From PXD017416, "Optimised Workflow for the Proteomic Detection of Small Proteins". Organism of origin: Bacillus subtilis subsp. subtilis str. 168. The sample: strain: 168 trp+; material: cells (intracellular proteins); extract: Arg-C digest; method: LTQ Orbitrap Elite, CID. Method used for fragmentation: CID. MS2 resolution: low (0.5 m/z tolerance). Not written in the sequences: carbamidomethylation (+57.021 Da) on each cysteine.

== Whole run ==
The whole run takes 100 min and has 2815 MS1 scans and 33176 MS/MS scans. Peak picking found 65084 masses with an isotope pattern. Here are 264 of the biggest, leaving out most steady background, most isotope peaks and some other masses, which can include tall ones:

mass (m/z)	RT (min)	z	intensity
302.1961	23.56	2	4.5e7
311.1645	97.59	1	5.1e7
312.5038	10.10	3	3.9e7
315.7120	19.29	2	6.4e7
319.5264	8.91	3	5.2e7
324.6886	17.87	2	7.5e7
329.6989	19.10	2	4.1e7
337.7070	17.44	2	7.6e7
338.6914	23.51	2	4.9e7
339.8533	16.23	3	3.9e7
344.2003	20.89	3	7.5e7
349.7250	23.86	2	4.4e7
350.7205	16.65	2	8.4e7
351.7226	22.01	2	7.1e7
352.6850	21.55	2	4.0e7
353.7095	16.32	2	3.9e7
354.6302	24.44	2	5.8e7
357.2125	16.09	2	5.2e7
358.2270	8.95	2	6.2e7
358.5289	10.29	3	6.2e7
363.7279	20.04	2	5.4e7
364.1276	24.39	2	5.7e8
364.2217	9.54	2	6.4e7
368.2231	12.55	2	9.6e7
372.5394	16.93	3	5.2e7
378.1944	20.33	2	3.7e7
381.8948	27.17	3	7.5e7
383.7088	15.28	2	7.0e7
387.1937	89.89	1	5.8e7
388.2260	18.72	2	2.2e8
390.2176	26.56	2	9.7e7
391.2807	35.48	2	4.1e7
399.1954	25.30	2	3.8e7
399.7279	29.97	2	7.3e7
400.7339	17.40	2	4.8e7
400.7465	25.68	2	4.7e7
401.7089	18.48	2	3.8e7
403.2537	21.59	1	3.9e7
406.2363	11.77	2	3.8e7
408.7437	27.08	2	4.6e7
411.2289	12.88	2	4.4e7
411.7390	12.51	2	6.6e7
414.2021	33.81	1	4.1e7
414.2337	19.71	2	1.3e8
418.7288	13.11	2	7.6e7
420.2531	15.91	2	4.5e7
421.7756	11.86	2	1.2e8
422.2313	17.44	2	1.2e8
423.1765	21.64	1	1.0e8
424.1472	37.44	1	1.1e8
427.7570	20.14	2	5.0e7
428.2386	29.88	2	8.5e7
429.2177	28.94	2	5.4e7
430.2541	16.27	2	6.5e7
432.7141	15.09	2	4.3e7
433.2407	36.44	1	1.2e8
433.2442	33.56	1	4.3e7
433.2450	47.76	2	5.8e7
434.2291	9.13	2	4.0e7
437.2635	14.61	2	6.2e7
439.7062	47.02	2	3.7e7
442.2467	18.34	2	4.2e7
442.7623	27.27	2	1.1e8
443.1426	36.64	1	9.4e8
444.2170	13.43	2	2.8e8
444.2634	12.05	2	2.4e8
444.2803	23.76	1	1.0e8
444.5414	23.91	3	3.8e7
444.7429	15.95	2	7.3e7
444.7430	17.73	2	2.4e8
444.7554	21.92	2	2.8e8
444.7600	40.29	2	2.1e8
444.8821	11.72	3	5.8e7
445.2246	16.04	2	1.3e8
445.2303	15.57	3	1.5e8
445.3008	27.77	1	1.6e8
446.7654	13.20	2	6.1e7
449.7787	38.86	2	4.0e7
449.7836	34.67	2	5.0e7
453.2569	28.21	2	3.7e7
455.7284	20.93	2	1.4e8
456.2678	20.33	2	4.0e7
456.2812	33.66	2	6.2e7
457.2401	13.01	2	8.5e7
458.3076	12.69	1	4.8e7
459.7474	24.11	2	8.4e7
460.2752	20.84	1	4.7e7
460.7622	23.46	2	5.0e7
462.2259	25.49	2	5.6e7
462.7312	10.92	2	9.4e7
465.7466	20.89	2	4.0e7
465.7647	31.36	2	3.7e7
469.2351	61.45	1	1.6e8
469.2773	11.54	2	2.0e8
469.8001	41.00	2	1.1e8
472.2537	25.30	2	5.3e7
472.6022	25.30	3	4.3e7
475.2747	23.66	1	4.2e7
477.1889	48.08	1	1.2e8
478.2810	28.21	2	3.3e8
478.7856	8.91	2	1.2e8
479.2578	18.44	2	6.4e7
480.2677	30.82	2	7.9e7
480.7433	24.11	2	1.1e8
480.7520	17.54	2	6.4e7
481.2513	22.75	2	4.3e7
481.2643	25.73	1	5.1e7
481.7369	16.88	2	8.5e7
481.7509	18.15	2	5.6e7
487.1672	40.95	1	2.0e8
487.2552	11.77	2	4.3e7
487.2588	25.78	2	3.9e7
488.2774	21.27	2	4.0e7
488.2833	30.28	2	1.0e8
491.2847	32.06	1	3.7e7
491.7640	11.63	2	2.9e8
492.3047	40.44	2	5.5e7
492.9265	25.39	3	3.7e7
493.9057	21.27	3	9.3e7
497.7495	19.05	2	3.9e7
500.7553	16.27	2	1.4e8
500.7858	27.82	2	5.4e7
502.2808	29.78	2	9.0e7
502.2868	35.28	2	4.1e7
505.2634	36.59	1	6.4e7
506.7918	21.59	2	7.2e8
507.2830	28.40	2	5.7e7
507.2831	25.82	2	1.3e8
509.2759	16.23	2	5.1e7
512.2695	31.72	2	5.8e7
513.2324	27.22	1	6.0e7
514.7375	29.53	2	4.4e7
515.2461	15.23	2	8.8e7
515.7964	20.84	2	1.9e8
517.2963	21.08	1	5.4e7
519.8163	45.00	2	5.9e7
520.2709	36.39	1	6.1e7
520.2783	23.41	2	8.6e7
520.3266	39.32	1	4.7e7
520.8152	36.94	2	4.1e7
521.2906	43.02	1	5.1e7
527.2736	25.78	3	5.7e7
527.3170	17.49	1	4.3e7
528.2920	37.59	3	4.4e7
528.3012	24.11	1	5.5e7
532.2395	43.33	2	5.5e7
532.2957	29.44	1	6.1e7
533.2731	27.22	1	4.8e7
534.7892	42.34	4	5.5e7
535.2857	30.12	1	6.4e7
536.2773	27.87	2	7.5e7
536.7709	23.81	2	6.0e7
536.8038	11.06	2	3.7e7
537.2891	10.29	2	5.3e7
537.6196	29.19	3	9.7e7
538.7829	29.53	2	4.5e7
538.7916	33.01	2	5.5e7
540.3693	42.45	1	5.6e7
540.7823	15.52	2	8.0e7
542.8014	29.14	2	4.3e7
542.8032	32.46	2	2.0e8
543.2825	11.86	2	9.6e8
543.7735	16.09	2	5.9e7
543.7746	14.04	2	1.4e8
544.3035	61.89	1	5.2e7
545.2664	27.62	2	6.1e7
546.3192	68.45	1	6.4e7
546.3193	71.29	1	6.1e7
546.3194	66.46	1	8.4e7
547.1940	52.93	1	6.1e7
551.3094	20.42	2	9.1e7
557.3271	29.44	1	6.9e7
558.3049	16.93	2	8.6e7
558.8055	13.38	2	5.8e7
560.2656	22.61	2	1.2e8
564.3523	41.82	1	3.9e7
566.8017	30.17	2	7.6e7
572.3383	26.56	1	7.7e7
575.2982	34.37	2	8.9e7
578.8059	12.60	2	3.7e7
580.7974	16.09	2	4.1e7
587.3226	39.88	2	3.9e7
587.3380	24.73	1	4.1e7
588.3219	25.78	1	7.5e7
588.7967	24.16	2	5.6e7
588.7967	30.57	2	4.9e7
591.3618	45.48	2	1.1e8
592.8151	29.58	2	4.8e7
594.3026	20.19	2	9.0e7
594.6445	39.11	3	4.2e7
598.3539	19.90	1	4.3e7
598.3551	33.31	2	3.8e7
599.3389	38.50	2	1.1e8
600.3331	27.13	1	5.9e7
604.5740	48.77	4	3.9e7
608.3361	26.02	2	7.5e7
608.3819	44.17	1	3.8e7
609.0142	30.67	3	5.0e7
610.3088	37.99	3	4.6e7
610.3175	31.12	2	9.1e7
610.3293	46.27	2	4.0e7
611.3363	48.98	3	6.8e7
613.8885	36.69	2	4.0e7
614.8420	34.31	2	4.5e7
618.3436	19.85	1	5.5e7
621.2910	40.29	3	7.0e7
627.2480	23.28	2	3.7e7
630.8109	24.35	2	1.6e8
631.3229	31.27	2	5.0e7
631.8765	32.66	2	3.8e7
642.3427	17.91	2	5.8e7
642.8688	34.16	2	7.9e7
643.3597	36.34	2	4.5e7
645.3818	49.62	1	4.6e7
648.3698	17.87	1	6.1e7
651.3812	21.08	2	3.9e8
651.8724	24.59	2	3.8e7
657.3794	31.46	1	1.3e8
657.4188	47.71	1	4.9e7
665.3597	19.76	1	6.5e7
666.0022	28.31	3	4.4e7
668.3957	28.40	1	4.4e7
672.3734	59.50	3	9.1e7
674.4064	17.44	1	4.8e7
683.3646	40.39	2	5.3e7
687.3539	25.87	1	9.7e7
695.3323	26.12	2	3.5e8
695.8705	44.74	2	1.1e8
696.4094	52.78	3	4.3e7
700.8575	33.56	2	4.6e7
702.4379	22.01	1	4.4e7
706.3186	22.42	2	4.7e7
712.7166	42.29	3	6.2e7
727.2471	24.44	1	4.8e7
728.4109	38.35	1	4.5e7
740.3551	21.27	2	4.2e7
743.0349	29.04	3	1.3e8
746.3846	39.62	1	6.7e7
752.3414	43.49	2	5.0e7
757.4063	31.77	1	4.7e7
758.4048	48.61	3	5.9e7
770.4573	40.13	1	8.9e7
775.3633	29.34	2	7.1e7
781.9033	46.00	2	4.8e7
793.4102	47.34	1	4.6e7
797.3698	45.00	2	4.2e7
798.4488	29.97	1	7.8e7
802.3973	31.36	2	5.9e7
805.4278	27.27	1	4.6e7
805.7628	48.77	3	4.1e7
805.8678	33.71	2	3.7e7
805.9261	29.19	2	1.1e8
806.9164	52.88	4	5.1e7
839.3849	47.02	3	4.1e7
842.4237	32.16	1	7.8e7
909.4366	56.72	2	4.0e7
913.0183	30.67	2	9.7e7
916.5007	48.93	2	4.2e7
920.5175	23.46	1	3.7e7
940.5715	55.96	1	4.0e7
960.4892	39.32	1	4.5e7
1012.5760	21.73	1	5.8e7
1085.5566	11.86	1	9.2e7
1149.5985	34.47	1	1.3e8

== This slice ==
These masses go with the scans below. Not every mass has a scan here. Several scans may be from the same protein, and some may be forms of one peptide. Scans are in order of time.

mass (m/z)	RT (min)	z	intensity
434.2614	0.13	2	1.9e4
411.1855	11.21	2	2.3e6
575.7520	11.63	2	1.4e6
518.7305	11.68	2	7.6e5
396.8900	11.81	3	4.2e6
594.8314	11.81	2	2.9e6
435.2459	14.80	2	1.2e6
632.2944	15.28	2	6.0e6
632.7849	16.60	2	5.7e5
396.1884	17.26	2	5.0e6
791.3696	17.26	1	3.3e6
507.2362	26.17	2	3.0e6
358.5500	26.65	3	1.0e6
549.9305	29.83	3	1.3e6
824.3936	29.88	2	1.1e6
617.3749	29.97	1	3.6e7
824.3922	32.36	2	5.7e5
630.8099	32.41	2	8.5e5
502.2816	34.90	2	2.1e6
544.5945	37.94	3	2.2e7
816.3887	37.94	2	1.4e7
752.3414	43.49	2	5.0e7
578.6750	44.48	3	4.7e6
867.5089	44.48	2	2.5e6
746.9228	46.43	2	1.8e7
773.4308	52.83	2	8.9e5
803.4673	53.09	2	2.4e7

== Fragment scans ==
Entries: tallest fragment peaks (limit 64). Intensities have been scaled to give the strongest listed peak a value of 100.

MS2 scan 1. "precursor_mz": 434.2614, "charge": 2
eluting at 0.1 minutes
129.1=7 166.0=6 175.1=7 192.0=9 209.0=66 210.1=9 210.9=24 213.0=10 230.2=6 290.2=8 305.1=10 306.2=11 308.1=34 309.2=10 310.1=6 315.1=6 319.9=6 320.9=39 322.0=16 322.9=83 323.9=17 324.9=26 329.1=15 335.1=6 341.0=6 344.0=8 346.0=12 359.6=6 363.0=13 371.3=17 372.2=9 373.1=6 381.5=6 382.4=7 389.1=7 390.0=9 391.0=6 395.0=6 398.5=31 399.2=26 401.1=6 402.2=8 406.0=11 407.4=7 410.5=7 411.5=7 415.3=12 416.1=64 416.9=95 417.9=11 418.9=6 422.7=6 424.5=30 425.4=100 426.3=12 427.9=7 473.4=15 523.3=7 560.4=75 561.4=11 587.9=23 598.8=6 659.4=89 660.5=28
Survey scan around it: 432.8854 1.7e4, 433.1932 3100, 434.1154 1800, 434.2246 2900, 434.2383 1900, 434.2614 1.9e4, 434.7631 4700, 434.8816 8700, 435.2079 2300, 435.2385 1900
Match: AHVSGKIR
ID confidence: almost certain, 99%
Assignments: {"y1": 175.1, "y3": 416.1, "y4": 473.4, "y5": 560.4, "y6": 659.4, "b2": 209.0, "b3": 308.1, "b3-18": 290.2, "y3-17 or y7^2": 399.2, "precursor-18^2": 425.4, "y5+i": 561.4, "y6+i": 660.5}

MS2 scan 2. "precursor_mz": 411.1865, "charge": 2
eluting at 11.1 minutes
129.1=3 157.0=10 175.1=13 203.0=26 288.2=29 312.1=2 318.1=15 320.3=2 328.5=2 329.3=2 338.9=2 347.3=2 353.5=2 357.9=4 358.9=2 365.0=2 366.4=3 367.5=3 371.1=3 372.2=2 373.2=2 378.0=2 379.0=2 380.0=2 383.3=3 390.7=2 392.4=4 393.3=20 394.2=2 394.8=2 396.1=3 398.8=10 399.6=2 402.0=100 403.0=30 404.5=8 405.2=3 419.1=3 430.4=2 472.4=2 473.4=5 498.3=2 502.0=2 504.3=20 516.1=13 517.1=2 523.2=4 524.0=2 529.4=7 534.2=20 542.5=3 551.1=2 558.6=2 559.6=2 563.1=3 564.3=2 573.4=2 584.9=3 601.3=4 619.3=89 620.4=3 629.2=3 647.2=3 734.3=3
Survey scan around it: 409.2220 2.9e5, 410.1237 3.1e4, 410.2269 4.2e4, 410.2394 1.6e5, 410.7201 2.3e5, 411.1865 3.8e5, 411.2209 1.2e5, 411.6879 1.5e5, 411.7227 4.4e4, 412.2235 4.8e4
Match: SDDTDIR
ID confidence: almost certain, 99%
Assignments: {"y2": 288.2, "y4": 504.3, "y5": 619.3, "y6": 734.3, "b2": 203.0, "b3": 318.1, "b4": 419.1, "b5": 534.2, "b6": 647.2, "y5-18": 601.3, "b5-18": 516.1, "b6-18": 629.2, "y1 or a2": 175.1, "precursor-18^2": 402.0, "b5-18+i": 517.1, "y5+i": 620.4}

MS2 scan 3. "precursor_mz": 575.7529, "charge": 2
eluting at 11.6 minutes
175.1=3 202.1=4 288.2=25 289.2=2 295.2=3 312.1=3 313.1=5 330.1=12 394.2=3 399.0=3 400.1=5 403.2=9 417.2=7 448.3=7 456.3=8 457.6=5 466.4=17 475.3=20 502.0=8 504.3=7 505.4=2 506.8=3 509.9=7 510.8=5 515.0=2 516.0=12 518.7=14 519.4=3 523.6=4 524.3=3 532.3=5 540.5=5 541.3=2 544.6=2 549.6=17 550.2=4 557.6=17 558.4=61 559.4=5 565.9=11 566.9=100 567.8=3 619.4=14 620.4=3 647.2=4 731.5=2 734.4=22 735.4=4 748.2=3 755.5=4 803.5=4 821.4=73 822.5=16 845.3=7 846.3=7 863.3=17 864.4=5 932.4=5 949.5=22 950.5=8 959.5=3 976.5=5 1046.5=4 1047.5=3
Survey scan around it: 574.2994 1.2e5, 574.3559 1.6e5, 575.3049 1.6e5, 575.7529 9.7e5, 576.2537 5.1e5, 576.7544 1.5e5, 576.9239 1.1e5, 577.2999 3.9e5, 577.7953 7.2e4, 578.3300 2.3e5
Against scan 2, the neutral mass is about 329.13 Da heavier. Recurring here: that scan's y2, y4, y5 and y6. Shifted by that mass: scan 2's b2 to 532.3 (b5 here), b3 to 647.2 (b6 here), b4 to 748.2 (b7 here), b5 to 863.3 (b8 here), b6 to 976.5 (b9 here).
Match: NSQSDDTDIR
ID confidence: almost certain, 99%
Assignments: {"y1": 175.1, "y2": 288.2, "y3": 403.2, "y4": 504.3, "y5": 619.4, "y6": 734.4, "y7": 821.4, "y8": 949.5, "y8^2": 475.3, "y9^2": 518.7, "b2": 202.1, "b3": 330.1, "b4": 417.2, "b5": 532.3, "b6": 647.2, "b7": 748.2, "b8": 863.3, "b9": 976.5, "y8-17": 932.4, "y8-18^2": 466.4, "b3-18": 312.1, "b3-17": 313.1, "b4-17": 400.1, "b8-18": 845.3, "precursor-18^2": 566.9, "y4+i": 505.4, "y5+i": 620.4, "y6+i": 735.4, "y7+i": 822.5, "b8+i": 864.4, "y8+i": 950.5}

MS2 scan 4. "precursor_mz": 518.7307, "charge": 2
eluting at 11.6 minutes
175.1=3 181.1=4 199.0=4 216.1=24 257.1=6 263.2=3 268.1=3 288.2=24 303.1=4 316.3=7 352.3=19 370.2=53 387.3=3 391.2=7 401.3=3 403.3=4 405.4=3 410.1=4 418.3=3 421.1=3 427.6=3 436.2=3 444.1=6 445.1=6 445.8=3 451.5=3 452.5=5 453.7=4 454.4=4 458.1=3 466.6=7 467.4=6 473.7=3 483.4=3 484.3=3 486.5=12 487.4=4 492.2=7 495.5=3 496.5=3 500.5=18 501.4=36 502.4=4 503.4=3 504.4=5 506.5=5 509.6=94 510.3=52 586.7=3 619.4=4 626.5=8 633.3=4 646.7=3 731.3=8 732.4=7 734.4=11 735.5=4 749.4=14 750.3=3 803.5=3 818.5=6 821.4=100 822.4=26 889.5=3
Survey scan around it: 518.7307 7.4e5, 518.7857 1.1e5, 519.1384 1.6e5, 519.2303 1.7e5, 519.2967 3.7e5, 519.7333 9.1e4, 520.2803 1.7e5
Relative to scan 3, this peptide measures about 114.04 Da lighter. Shared peaks include scan 3's y1, y2, y3, y4, y5, y6 and y7. Moved by the same mass: that scan's b3 to 216.1 (b2 here), b4 to 303.1 (b3 here), b5 to 418.3 (b4 here), b8 to 749.4 (b7 here).
Match: SQSDDTDIR
ID confidence: almost certain, 99%
Assignments: {"y1": 175.1, "y2": 288.2, "y3": 403.3, "y4": 504.4, "y5": 619.4, "y6": 734.4, "y7": 821.4, "b2": 216.1, "b3": 303.1, "b4": 418.3, "b7": 749.4, "y7-18": 803.5, "b2-17": 199.0, "b7-18": 731.3, "precursor-18^2": 509.6, "y6+i": 735.5, "b7+i": 750.3, "y7+i": 822.4}

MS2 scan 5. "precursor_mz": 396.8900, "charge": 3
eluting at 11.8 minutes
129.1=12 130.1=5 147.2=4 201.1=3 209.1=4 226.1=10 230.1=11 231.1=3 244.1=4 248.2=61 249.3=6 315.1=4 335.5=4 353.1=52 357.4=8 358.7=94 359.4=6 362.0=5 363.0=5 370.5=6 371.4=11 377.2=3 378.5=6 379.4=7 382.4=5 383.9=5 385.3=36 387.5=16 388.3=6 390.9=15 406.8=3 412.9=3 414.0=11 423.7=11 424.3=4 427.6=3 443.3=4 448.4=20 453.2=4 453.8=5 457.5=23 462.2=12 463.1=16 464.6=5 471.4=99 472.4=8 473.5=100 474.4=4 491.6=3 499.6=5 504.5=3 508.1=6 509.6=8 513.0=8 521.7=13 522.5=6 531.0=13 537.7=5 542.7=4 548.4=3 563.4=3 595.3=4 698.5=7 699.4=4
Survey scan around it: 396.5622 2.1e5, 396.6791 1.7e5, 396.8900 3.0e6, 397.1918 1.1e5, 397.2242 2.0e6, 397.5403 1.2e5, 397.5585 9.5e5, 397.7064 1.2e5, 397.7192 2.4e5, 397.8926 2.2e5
Match: DKVREIAETK
ID confidence: almost certain, 99%
Assignments: {"y1": 147.2, "y2": 248.2, "y3": 377.2, "y4": 448.4, "y7^2": 423.7, "y8^2": 473.5, "y9^3": 358.7, "b2": 244.1, "b6^2": 371.4, "b8^2": 471.4, "b9^2": 521.7, "y1-18": 129.1, "y2-18": 230.1, "b2-18": 226.1, "b8-18^2": 462.2, "precursor-18^3": 390.9}

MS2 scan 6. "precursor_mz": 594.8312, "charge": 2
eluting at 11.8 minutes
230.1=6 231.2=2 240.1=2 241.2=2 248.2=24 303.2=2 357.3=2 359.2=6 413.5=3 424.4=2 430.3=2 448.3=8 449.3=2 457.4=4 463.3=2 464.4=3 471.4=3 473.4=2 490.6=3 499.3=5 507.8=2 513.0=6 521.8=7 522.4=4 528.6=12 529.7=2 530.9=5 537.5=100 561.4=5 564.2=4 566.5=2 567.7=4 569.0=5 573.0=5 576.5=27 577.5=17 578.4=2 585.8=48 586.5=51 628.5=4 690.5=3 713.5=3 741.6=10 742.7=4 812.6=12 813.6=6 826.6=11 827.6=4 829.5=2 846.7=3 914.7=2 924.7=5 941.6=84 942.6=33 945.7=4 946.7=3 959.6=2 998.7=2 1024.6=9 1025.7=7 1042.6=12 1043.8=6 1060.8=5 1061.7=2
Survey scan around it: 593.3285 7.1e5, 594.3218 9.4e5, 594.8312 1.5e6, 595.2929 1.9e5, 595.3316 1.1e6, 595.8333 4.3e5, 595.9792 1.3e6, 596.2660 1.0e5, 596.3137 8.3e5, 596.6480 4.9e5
The same neutral mass as scan 5, in a different charge state and at about the same time. Recurring here: scan 5's y2, y4 and y8^2.
Match: DKVREIAETK
ID confidence: almost certain, 99%
Assignments: {"y2": 248.2, "y4": 448.3, "y5": 561.4, "y6": 690.5, "y7": 846.7, "y8": 945.7, "y8^2": 473.4, "y9^2": 537.5, "b4": 499.3, "b5": 628.5, "b6": 741.6, "b7": 812.6, "b8": 941.6, "b9": 1042.6, "y3-18": 359.2, "y4-18": 430.3, "y7-17": 829.5, "y9-18^2": 528.6, "b9-18": 1024.6, "a4": 471.4, "a6": 713.5, "precursor-18^2": 585.8, "y4+i": 449.3, "b6+i": 742.7, "b7+i": 813.6, "b8+i": 942.6, "y8+i": 946.7, "b9+i": 1043.8}

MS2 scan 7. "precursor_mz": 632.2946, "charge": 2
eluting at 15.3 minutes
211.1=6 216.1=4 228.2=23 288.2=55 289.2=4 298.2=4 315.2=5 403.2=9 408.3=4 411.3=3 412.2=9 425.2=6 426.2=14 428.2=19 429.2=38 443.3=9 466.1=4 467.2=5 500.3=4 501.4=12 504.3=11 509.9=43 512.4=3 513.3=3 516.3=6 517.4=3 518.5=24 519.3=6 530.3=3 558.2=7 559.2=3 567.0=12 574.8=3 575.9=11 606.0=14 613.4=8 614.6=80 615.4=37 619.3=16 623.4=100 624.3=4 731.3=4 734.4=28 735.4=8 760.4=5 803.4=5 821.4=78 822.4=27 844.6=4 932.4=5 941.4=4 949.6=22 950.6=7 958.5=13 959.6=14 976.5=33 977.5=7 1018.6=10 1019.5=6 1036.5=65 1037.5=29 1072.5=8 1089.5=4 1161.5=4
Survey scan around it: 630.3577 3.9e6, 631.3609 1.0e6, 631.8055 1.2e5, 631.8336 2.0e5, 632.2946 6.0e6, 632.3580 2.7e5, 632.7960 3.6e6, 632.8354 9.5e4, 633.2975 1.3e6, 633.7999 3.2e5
Relative to scan 3, the neutral mass is about 113.08 Da heavier. Recurring here: scan 3's y2, y3, y4, y5, y6, y7 and y8. Moved by the same mass: that scan's b2 to 315.2 (b3 here), b3 to 443.3 (b4 here), b4 to 530.3 (b5 here), b6 to 760.4 (b7 here), b8 to 976.5 (b9 here).
Match: LNSQSDDTDIR
ID confidence: almost certain, 99%
Assignments: {"y2": 288.2, "y3": 403.2, "y4": 504.3, "y5": 619.3, "y6": 734.4, "y7": 821.4, "y7^2": 411.3, "y8": 949.6, "y9": 1036.5, "y10^2": 575.9, "b2": 228.2, "b3": 315.2, "b4": 443.3, "b5": 530.3, "b7": 760.4, "b9": 976.5, "b10": 1089.5, "y7-18": 803.4, "y8-17": 932.4, "y9-18^2": 509.9, "y10-18^2": 567.0, "b2-17": 211.1, "b3-17": 298.2, "b4-18": 425.2, "b4-17": 426.2, "b5-18": 512.4, "b10-17": 1072.5, "precursor-18^2": 623.4, "y6+i": 735.4, "y7+i": 822.4, "y8+i": 950.6, "b9+i": 977.5, "y9+i": 1037.5}

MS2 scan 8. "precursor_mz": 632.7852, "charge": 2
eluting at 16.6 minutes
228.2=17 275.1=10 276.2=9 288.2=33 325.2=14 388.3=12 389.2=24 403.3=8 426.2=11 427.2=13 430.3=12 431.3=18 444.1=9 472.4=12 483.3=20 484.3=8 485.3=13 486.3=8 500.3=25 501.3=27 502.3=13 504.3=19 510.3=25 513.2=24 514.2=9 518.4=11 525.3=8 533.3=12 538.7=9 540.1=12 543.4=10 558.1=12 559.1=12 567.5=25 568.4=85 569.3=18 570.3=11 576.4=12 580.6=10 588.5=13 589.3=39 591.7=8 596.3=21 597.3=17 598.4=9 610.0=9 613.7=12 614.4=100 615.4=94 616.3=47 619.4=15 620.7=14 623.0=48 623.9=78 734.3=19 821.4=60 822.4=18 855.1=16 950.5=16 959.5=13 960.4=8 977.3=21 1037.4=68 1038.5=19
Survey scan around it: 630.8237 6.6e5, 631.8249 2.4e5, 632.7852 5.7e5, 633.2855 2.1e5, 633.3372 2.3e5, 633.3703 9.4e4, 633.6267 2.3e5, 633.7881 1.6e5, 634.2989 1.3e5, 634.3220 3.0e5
Against scan 7, the neutral mass is about 0.98 Da heavier. Shared peaks include that scan's b2, y2, y3, y4, y5, y6, y7 and y10^2.
Match: LNSQ[+0.9840]SDDTDIR
ID confidence: almost certain, 98%
Assignments: {"y2": 288.2, "y3": 403.3, "y4": 504.3, "y5": 619.4, "y6": 734.3, "y7": 821.4, "y8": 950.5, "y9": 1037.4, "y10^2": 576.4, "b2": 228.2, "b4": 444.1, "b9": 977.3, "b4-18": 426.2, "b4-17": 427.2, "b5-18": 513.2, "b9-18": 959.5, "precursor-18^2": 623.9, "y7+i": 822.4, "b9-18+i": 960.4, "y9+i": 1038.5}

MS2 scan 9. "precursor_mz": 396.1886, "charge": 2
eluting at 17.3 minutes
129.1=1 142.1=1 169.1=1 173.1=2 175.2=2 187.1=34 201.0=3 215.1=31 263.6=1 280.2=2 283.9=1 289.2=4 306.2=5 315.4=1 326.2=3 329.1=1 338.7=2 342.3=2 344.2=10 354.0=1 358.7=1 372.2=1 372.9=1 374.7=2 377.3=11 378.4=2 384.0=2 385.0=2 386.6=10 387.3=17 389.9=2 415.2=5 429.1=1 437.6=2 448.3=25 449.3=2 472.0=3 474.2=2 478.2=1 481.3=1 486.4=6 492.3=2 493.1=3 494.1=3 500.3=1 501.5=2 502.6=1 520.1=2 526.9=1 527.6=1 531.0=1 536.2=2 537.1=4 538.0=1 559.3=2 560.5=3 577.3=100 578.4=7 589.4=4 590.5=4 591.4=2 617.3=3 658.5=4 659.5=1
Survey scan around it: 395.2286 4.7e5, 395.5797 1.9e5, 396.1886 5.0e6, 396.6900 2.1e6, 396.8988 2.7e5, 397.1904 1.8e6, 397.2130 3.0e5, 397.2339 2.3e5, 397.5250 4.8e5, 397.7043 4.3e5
Match: DVEAAMR
ID confidence: almost certain, 99%
Assignments: {"y1": 175.2, "y2": 306.2, "y3": 377.3, "y4": 448.3, "y5": 577.3, "y6^2": 338.7, "b2": 215.1, "b3": 344.2, "b4": 415.2, "b5": 486.4, "b6": 617.3, "y5-18": 559.3, "y6-18": 658.5, "b3-18": 326.2, "a2": 187.1, "precursor-18^2": 387.3, "y3+i": 378.4, "y4+i": 449.3, "y5+i": 578.4, "y6-18+i": 659.5}

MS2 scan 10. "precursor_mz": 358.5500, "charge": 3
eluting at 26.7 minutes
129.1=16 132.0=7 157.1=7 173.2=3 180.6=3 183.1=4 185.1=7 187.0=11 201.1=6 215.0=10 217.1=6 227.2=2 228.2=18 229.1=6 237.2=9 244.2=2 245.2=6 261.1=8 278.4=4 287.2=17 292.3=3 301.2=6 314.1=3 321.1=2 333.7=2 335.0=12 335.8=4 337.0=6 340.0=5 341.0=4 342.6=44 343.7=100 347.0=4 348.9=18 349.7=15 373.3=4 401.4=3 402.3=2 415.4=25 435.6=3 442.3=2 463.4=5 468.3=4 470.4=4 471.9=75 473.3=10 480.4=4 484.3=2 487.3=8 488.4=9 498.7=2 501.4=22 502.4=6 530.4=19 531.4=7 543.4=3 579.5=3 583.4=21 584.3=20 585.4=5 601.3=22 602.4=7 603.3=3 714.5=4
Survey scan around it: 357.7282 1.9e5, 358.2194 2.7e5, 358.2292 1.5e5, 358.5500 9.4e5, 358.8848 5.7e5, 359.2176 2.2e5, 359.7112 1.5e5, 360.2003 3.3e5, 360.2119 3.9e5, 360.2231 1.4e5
Match: unassigned

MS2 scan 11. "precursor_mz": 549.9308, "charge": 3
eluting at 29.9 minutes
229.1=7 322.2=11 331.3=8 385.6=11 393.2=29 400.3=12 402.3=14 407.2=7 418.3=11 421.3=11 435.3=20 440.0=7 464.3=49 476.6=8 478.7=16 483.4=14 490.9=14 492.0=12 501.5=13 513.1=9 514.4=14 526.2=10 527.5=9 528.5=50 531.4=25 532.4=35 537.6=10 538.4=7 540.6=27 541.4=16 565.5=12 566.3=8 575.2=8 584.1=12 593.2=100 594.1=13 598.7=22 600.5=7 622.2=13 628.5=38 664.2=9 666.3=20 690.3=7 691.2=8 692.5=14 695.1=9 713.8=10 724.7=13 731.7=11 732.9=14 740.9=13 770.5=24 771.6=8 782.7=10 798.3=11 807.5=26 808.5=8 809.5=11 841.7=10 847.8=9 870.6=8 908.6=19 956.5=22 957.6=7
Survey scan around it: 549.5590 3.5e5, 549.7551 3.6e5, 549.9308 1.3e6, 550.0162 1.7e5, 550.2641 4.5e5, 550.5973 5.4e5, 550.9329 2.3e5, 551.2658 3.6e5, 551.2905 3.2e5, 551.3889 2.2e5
Match: KMPDLNAADVEAAM[+15.9949]R
ID confidence: almost certain, 99%
Assignments: {"y2": 322.2, "y3": 393.2, "y4": 464.3, "y6": 692.5, "y7": 807.5, "y8^2": 440.0, "y10^2": 532.4, "y13^2": 695.1, "b7": 770.5, "b8^2": 421.3, "b9": 956.5, "b9^2": 478.7, "b10^2": 528.5, "b12^2": 628.5, "b13^2": 664.2, "y5-18": 575.2, "b11^2 or y5": 593.2, "b7+i": 771.6, "y7+i": 808.5, "b9+i": 957.6}

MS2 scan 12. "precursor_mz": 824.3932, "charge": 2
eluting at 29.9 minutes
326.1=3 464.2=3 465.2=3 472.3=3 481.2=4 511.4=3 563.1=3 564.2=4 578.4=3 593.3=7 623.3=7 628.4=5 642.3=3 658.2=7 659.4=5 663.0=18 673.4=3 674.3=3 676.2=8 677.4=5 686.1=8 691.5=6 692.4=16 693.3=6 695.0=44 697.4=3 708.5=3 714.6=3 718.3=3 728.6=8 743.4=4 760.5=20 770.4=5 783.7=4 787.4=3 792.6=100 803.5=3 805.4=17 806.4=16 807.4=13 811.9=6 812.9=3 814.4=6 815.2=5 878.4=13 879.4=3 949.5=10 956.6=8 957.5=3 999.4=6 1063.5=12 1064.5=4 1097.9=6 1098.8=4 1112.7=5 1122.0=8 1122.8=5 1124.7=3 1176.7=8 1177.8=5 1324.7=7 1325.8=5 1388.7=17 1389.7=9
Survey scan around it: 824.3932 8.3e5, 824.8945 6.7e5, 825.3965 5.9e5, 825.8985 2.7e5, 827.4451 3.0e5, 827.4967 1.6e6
Same neutral mass as scan 11, at another charge and at about the same time. The peaks in common include scan 11's b7, b9, y4, y6, y7 and y13^2.
Match: KMPDLNAADVEAAM[+15.9949]R
ID confidence: almost certain, 99%
Assignments: {"y4": 464.2, "y5": 593.3, "y6": 692.4, "y7": 807.4, "y8": 878.4, "y9": 949.5, "y10": 1063.5, "y11": 1176.7, "y13": 1388.7, "y13^2": 695.0, "y14^2": 760.5, "b4": 472.3, "b7": 770.4, "b9": 956.6, "y6+i": 693.3, "y8+i": 879.4, "b9+i": 957.5, "y10+i": 1064.5, "y11+i": 1177.8, "y13+i": 1389.7}

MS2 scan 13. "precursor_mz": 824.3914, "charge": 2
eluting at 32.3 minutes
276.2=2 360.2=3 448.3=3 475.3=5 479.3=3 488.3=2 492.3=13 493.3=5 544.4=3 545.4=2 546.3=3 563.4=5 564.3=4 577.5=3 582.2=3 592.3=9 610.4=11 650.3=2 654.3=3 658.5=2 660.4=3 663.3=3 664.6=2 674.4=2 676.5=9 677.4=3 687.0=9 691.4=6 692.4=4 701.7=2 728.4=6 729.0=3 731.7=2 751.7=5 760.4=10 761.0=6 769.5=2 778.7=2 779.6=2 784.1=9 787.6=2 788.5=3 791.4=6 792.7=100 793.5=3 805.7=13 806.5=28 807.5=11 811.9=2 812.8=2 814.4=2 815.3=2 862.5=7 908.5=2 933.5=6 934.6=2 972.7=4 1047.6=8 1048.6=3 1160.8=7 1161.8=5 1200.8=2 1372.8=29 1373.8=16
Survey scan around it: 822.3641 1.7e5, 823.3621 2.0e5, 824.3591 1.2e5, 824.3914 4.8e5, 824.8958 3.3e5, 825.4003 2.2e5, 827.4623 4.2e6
Match: KM[+15.9949]PDLNAADVEAAMR
ID confidence: almost certain, 99%
Assignments: {"y4": 448.3, "y5": 577.5, "y6": 676.5, "y7": 791.4, "y8": 862.5, "y9": 933.5, "y10": 1047.6, "y11": 1160.8, "y13": 1372.8, "y13^2": 687.0, "y14^2": 760.4, "b2": 276.2, "b4": 488.3, "b9": 972.7, "y6-18": 658.5, "b7-17": 769.5, "y6+i": 677.4, "y9+i": 934.6, "y10+i": 1048.6, "y11+i": 1161.8, "y13+i": 1373.8}

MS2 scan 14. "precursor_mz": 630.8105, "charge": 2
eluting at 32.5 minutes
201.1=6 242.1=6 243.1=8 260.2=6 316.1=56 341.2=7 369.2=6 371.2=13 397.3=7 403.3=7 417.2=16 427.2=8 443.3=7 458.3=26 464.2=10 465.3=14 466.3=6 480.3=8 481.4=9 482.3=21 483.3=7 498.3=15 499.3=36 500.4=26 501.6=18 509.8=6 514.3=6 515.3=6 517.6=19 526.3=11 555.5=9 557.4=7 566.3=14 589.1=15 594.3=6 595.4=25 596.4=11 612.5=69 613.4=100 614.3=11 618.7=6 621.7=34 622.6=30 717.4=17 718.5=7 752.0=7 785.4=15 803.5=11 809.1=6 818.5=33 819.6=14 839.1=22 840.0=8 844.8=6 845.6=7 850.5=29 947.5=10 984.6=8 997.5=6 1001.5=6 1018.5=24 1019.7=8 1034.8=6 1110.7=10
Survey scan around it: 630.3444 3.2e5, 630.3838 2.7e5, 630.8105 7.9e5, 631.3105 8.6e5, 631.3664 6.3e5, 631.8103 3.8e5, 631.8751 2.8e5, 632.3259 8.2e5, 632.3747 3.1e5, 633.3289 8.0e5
Match: EIAETKMPDLN
ID confidence: almost certain, 99%
Assignments: {"y4": 458.3, "y5": 589.1, "y6": 717.4, "y7": 818.5, "y8": 947.5, "y9": 1018.5, "y9^2": 509.8, "y10^2": 566.3, "b2": 243.1, "b4": 443.3, "b7": 803.5, "y8-18^2": 465.3, "y9-17": 1001.5, "b5-18": 526.3, "b7-18": 785.4, "b9-18": 997.5, "b9-18^2": 499.3, "precursor-18^2": 621.7, "y6+i": 718.5, "y7+i": 819.6, "y9+i": 1019.7}

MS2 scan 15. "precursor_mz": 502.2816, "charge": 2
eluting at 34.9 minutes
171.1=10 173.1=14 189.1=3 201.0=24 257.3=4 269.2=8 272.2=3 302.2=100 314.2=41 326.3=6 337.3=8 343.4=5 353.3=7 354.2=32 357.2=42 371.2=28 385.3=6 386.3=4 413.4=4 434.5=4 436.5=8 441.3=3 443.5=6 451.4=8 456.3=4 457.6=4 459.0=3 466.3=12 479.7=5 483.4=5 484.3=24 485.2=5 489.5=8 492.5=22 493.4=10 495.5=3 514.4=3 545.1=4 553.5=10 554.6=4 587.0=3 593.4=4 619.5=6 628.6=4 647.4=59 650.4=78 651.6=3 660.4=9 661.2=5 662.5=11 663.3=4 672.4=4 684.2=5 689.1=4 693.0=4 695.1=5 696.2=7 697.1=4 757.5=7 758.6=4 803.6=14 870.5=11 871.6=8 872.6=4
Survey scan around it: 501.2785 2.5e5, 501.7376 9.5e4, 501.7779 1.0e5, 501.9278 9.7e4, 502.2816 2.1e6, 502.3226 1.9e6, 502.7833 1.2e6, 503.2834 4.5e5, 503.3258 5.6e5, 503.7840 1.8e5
Match: ANPAPPVGPAL
ID confidence: almost certain, 98%
Assignments: {"y4": 357.2, "y5": 456.3, "y6": 553.5, "y7": 650.4, "b4": 354.2, "b5": 451.4, "b7": 647.4, "b10": 872.6, "b4-17": 337.3, "a4": 326.3, "y6+i": 554.6, "y7+i": 651.6}

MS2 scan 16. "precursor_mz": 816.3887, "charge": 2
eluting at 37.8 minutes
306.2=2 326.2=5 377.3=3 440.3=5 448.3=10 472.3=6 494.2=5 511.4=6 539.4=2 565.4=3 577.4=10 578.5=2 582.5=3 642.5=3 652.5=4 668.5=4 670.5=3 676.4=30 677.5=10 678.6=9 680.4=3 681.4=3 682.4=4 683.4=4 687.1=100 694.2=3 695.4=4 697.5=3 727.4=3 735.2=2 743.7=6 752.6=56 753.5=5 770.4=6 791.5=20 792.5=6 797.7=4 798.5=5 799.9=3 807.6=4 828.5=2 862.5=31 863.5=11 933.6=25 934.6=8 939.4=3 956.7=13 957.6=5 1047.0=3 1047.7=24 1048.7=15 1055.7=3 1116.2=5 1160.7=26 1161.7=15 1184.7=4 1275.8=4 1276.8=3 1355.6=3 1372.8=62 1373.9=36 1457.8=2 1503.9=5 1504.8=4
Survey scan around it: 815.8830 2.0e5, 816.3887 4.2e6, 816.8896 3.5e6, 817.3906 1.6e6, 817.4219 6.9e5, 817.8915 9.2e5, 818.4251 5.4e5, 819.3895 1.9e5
Against scan 13, the neutral mass is about 16.01 Da lighter. Recurring here: scan 13's y6, y7, y8, y9, y10, y11, y13 and y13^2. Moved by the same mass, divided by the ion's charge: scan 13's b4 to 472.3, b9 to 956.7, y14^2 to 752.6.
Match: KMPDLNAADVEAAMR
ID confidence: almost certain, 99%
Assignments: {"y2": 306.2, "y3": 377.3, "y4": 448.3, "y5": 577.4, "y6": 676.4, "y7": 791.5, "y8": 862.5, "y9": 933.6, "y10": 1047.7, "y11": 1160.7, "y12": 1275.8, "y13": 1372.8, "y13^2": 687.1, "y14": 1503.9, "y14^2": 752.6, "b4": 472.3, "b7": 770.4, "b9": 956.7, "b10": 1055.7, "b11": 1184.7, "b14": 1457.8, "b6-18": 681.4, "b6-17": 682.4, "precursor-18^2": 807.6, "y5+i": 578.5, "y6+i": 677.5, "y7+i": 792.5, "y8+i": 863.5, "y9+i": 934.6, "b9+i": 957.6, "y10+i": 1048.7, "y11+i": 1161.7, "y12+i": 1276.8, "y13+i": 1373.9, "y14+i": 1504.8}

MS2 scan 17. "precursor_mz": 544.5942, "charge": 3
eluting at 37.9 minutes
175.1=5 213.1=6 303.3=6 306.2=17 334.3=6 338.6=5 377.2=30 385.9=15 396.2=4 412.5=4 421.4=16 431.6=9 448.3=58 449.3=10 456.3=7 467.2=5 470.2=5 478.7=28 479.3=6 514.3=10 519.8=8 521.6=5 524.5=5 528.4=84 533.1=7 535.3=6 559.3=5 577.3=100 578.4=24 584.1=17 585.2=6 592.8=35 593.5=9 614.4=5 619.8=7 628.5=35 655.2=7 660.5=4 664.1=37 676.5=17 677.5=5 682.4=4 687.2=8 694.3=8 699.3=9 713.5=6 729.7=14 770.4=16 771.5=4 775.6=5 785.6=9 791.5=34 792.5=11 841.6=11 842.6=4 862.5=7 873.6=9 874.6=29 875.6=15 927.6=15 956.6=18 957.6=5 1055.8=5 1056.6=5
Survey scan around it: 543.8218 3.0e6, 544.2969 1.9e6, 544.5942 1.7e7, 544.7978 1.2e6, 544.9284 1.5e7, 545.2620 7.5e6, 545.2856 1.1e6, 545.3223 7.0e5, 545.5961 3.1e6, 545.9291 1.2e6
Same neutral mass as scan 16, at another charge and at about the same time. Recurring here: scan 16's b9, y2, y3, y4, y5, y6, y7 and y8.
Match: KMPDLNAADVEAAMR
ID confidence: highly likely, 90%
Assignments: {"y1": 175.1, "y2": 306.2, "y3": 377.2, "y4": 448.3, "y5": 577.3, "y6": 676.5, "y7": 791.5, "y7^2": 396.2, "y8": 862.5, "y9^2": 467.2, "y10^2": 524.5, "b6": 699.3, "b7": 770.4, "b7^2": 385.9, "b8": 841.6, "b8^2": 421.4, "b9": 956.6, "b9^2": 478.7, "b10^2": 528.4, "b11^2": 592.8, "b12^2": 628.5, "b13^2": 664.1, "b14^2": 729.7, "y5-18": 559.3, "b6-17": 682.4, "y4+i": 449.3, "y5+i": 578.4, "y6+i": 677.5, "b7+i": 771.5, "y7+i": 792.5, "b8+i": 842.6, "b9+i": 957.6}

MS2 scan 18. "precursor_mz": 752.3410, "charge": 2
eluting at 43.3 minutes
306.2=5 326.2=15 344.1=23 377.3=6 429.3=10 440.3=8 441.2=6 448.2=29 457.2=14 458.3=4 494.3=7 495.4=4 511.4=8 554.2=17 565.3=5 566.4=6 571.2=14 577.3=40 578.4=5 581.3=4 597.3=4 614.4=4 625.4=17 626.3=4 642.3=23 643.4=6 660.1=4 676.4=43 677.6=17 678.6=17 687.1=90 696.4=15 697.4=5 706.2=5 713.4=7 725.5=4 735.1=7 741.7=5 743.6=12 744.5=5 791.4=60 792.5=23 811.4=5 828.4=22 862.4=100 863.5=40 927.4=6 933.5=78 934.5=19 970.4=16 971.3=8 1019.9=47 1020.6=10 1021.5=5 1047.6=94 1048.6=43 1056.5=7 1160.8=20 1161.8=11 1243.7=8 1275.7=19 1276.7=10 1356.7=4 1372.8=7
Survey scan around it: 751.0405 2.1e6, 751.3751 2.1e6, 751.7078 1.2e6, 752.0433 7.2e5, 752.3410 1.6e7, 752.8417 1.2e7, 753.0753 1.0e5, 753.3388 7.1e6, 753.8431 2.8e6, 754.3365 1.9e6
Against scan 17, the neutral mass is about 128.09 Da lighter. The peaks in common include that scan's y2, y3, y4, y5, y6, y7 and y8. Moved by the same mass: scan 17's b6 to 571.2 (b5 here), b7 to 642.3 (b6 here), b8 to 713.4 (b7 here), b9 to 828.4 (b8 here).
Match: MPDLNAADVEAAMR
ID confidence: highly likely, 90%
Assignments: {"y2": 306.2, "y3": 377.3, "y4": 448.2, "y5": 577.3, "y6": 676.4, "y7": 791.4, "y8": 862.4, "y9": 933.5, "y10": 1047.6, "y11": 1160.8, "y12": 1275.7, "y13": 1372.8, "y13^2": 687.1, "b3": 344.1, "b4": 457.2, "b5": 571.2, "b6": 642.3, "b7": 713.4, "b8": 828.4, "b9": 927.4, "b10": 1056.5, "b3-18": 326.2, "b5-17": 554.2, "b6-17": 625.4, "b7-17": 696.4, "b8-17": 811.4, "a4": 429.3, "a6": 614.4, "precursor-18^2": 743.6, "b4+i": 458.3, "y5+i": 578.4, "b6-17+i": 626.3, "b6+i": 643.4, "y6+i": 677.6, "b7-17+i": 697.4, "y7+i": 792.5, "y8+i": 863.5, "y9+i": 934.5, "y10+i": 1048.6, "y11+i": 1161.8, "y12+i": 1276.7}

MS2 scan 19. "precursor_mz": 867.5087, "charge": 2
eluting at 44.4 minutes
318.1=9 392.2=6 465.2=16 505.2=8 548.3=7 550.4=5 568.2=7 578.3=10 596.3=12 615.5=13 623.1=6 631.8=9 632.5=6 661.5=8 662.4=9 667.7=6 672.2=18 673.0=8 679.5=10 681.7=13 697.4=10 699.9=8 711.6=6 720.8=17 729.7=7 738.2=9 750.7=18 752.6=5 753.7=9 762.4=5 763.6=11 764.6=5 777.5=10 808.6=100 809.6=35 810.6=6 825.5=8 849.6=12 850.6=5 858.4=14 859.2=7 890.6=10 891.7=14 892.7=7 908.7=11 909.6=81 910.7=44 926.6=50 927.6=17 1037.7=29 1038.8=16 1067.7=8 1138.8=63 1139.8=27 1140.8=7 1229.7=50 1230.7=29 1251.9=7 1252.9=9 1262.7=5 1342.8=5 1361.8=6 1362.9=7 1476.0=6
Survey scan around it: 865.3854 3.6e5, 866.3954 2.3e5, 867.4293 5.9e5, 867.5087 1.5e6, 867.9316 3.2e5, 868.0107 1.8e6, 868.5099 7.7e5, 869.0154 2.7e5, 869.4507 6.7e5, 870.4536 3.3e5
Match: SFTFITKTPPAAVLLK
ID confidence: almost certain, 99%
Assignments: {"y7": 711.6, "y8": 808.6, "y9": 909.6, "y10": 1037.7, "y11": 1138.8, "y12": 1251.9, "y14^2": 750.7, "b5": 596.3, "b6": 697.4, "b7": 825.5, "b8": 926.6, "b12": 1262.7, "b13": 1361.8, "b13^2": 681.7, "b14^2": 738.2, "y9-18": 891.7, "b3-18": 318.1, "b4-18": 465.2, "b5-18": 578.3, "b6-18": 679.5, "precursor-18^2": 858.4, "y8+i": 809.6, "y9-18+i": 892.7, "y9+i": 910.7, "b8+i": 927.6, "y10+i": 1038.8, "y11+i": 1139.8, "b13+i": 1362.9}

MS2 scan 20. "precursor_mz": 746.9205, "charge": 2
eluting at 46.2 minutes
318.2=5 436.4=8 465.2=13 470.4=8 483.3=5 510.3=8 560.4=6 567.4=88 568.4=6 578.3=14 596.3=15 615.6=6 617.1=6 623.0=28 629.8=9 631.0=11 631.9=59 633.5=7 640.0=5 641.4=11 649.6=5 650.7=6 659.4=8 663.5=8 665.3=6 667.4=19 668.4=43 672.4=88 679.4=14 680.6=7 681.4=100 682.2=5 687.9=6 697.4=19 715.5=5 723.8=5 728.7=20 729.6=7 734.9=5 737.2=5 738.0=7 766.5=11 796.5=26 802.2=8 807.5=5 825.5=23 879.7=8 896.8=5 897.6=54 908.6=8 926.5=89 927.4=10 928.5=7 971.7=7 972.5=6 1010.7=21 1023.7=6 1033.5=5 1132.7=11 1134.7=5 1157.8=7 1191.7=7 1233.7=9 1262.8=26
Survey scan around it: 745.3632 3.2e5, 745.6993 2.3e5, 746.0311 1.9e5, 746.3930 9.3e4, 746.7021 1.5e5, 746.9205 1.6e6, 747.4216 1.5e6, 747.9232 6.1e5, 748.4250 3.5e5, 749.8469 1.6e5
Compared with scan 19, the neutral mass is about 241.18 Da lighter. Shared peaks include scan 19's b5, b6, b7, b8, b12 and b13^2. Shifted by that mass: scan 19's y7 to 470.4 (y5 here), y8 to 567.4 (y6 here), y9 to 668.4 (y7 here), y10 to 796.5 (y8 here), y11 to 897.6 (y9 here).
Match: SFTFITKTPPAAVL
ID confidence: almost certain, 99%
Assignments: {"y5": 470.4, "y6": 567.4, "y7": 668.4, "y8": 796.5, "y9": 897.6, "y10": 1010.7, "y11": 1157.8, "b4": 483.3, "b5": 596.3, "b6": 697.4, "b7": 825.5, "b8": 926.5, "b9": 1023.7, "b11": 1191.7, "b12": 1262.8, "b12^2": 631.9, "b13^2": 681.4, "b3-18": 318.2, "b4-18": 465.2, "b5-18": 578.3, "b6-18": 679.4, "b7-18": 807.5, "b8-18": 908.6, "precursor-18^2": 738.0, "b8+i": 927.4}

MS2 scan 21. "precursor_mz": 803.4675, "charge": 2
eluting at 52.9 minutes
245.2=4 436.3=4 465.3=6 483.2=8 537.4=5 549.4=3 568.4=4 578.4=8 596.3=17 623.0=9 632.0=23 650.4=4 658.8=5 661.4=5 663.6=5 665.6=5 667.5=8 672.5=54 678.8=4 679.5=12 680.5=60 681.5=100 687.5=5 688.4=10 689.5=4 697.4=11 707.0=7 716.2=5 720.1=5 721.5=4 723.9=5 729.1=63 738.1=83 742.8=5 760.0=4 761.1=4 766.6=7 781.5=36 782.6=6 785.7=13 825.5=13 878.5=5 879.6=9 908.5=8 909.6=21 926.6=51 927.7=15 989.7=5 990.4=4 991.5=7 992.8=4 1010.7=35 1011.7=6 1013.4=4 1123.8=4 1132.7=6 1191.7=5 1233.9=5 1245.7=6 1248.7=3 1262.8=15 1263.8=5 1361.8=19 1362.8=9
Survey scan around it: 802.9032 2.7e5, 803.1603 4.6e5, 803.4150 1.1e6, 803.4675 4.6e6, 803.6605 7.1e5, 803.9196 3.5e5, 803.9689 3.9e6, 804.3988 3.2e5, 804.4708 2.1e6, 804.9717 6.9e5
Compared with scan 20, this peptide measures about 113.09 Da heavier. Shared peaks include scan 20's b5, b6, b7, b8, b11, b12, b12^2 and b13^2. Shifted by that mass: that scan's y6 to 680.5 (y7 here), y7 to 781.5 (y8 here), y8 to 909.6 (y9 here), y9 to 1010.7 (y10 here), y10 to 1123.8 (y11 here).
Match: SFTFITKTPPAAVLL
ID confidence: almost certain, 99%
Assignments: {"y2": 245.2, "y7": 680.5, "y8": 781.5, "y9": 909.6, "y10": 1010.7, "y11": 1123.8, "y14^2": 760.0, "b4": 483.2, "b5": 596.3, "b6": 697.4, "b7": 825.5, "b8": 926.6, "b11": 1191.7, "b12": 1262.8, "b12^2": 632.0, "b13": 1361.8, "b13^2": 681.5, "b14^2": 738.1, "b4-18": 465.3, "b5-18": 578.4, "b6-18": 679.5, "b8-18": 908.5, "b12-17": 1245.7, "b12-18^2": 623.0, "b14-18^2": 729.1, "a5": 568.4, "y8+i": 782.6, "b8+i": 927.7, "y10+i": 1011.7, "b12+i": 1263.8, "b13+i": 1362.8}

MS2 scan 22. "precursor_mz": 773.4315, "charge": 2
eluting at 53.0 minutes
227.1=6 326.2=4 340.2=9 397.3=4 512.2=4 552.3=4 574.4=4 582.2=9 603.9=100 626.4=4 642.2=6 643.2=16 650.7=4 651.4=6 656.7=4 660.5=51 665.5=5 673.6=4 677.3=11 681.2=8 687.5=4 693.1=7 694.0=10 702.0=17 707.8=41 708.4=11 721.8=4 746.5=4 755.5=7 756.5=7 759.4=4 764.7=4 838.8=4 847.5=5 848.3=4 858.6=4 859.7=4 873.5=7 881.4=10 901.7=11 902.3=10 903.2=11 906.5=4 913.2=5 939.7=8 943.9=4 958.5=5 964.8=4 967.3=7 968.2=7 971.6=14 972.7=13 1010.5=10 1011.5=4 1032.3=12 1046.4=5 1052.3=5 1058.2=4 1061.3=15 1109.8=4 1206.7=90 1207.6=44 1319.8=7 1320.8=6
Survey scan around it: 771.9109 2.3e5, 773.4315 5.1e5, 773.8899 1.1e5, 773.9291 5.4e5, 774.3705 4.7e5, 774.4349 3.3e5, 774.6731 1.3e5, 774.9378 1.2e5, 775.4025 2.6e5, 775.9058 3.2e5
Match: LIIPVEISVYEDR
ID confidence: almost certain, 99%
Assignments: {"y4": 582.2, "y5": 681.2, "y7": 881.4, "y8": 1010.5, "y10": 1206.7, "y10^2": 603.9, "y11": 1319.8, "y11^2": 660.5, "b2": 227.1, "b3": 340.2, "b6": 665.5, "y12-18^2": 707.8, "b8-18": 847.5, "y8+i": 1011.5, "y10+i": 1207.6, "y11+i": 1320.8}

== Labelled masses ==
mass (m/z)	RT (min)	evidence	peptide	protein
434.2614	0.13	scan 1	AHVSGKIR	infA
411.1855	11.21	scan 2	SDDTDIR	atpC
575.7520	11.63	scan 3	NSQSDDTDIR	atpC
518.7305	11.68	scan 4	SQSDDTDIR	atpC
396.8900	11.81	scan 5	DKVREIAETK	rplK
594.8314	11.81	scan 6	DKVREIAETK	rplK
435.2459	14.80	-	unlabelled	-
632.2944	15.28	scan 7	LNSQSDDTDIR	atpC
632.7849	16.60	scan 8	LNSQ[+0.9840]SDDTDIR	atpC
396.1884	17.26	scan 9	DVEAAMR	rplK
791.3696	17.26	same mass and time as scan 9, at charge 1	DVEAAMR	rplK
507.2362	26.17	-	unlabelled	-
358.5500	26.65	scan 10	unlabelled	-
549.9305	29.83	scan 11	KMPDLNAADVEAAM[+15.9949]R	rplK
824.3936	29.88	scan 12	KMPDLNAADVEAAM[+15.9949]R	rplK
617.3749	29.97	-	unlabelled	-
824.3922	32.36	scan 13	KM[+15.9949]PDLNAADVEAAMR	rplK
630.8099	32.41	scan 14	EIAETKMPDLN	rplK
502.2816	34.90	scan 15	ANPAPPVGPAL	rplK
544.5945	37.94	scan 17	KMPDLNAADVEAAMR	rplK
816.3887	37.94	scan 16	KMPDLNAADVEAAMR	rplK
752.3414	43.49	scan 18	MPDLNAADVEAAMR	rplK
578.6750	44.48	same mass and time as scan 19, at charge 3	SFTFITKTPPAAVLLK	rplK
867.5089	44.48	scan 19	SFTFITKTPPAAVLLK	rplK
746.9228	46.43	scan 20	SFTFITKTPPAAVL	rplK
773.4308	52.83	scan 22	LIIPVEISVYEDR	rplK
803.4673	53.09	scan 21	SFTFITKTPPAAVLL	rplK

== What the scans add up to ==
- Scans 2, 3, 4, 7 and 8: 4 peptides of ATP synthase epsilon chain (atpC, P37812). These scans cover residues 104-114 of its 132 residues.
- Scans 5, 6, 9, 11, 12, 13, 14, 15, 16, 17, 18, 19, 20, 21 and 22: 10 peptides of Large ribosomal subunit protein uL11 (rplK, Q06796). These scans cover residues 18-28, 52-80 and 103-126 of its 141 residues.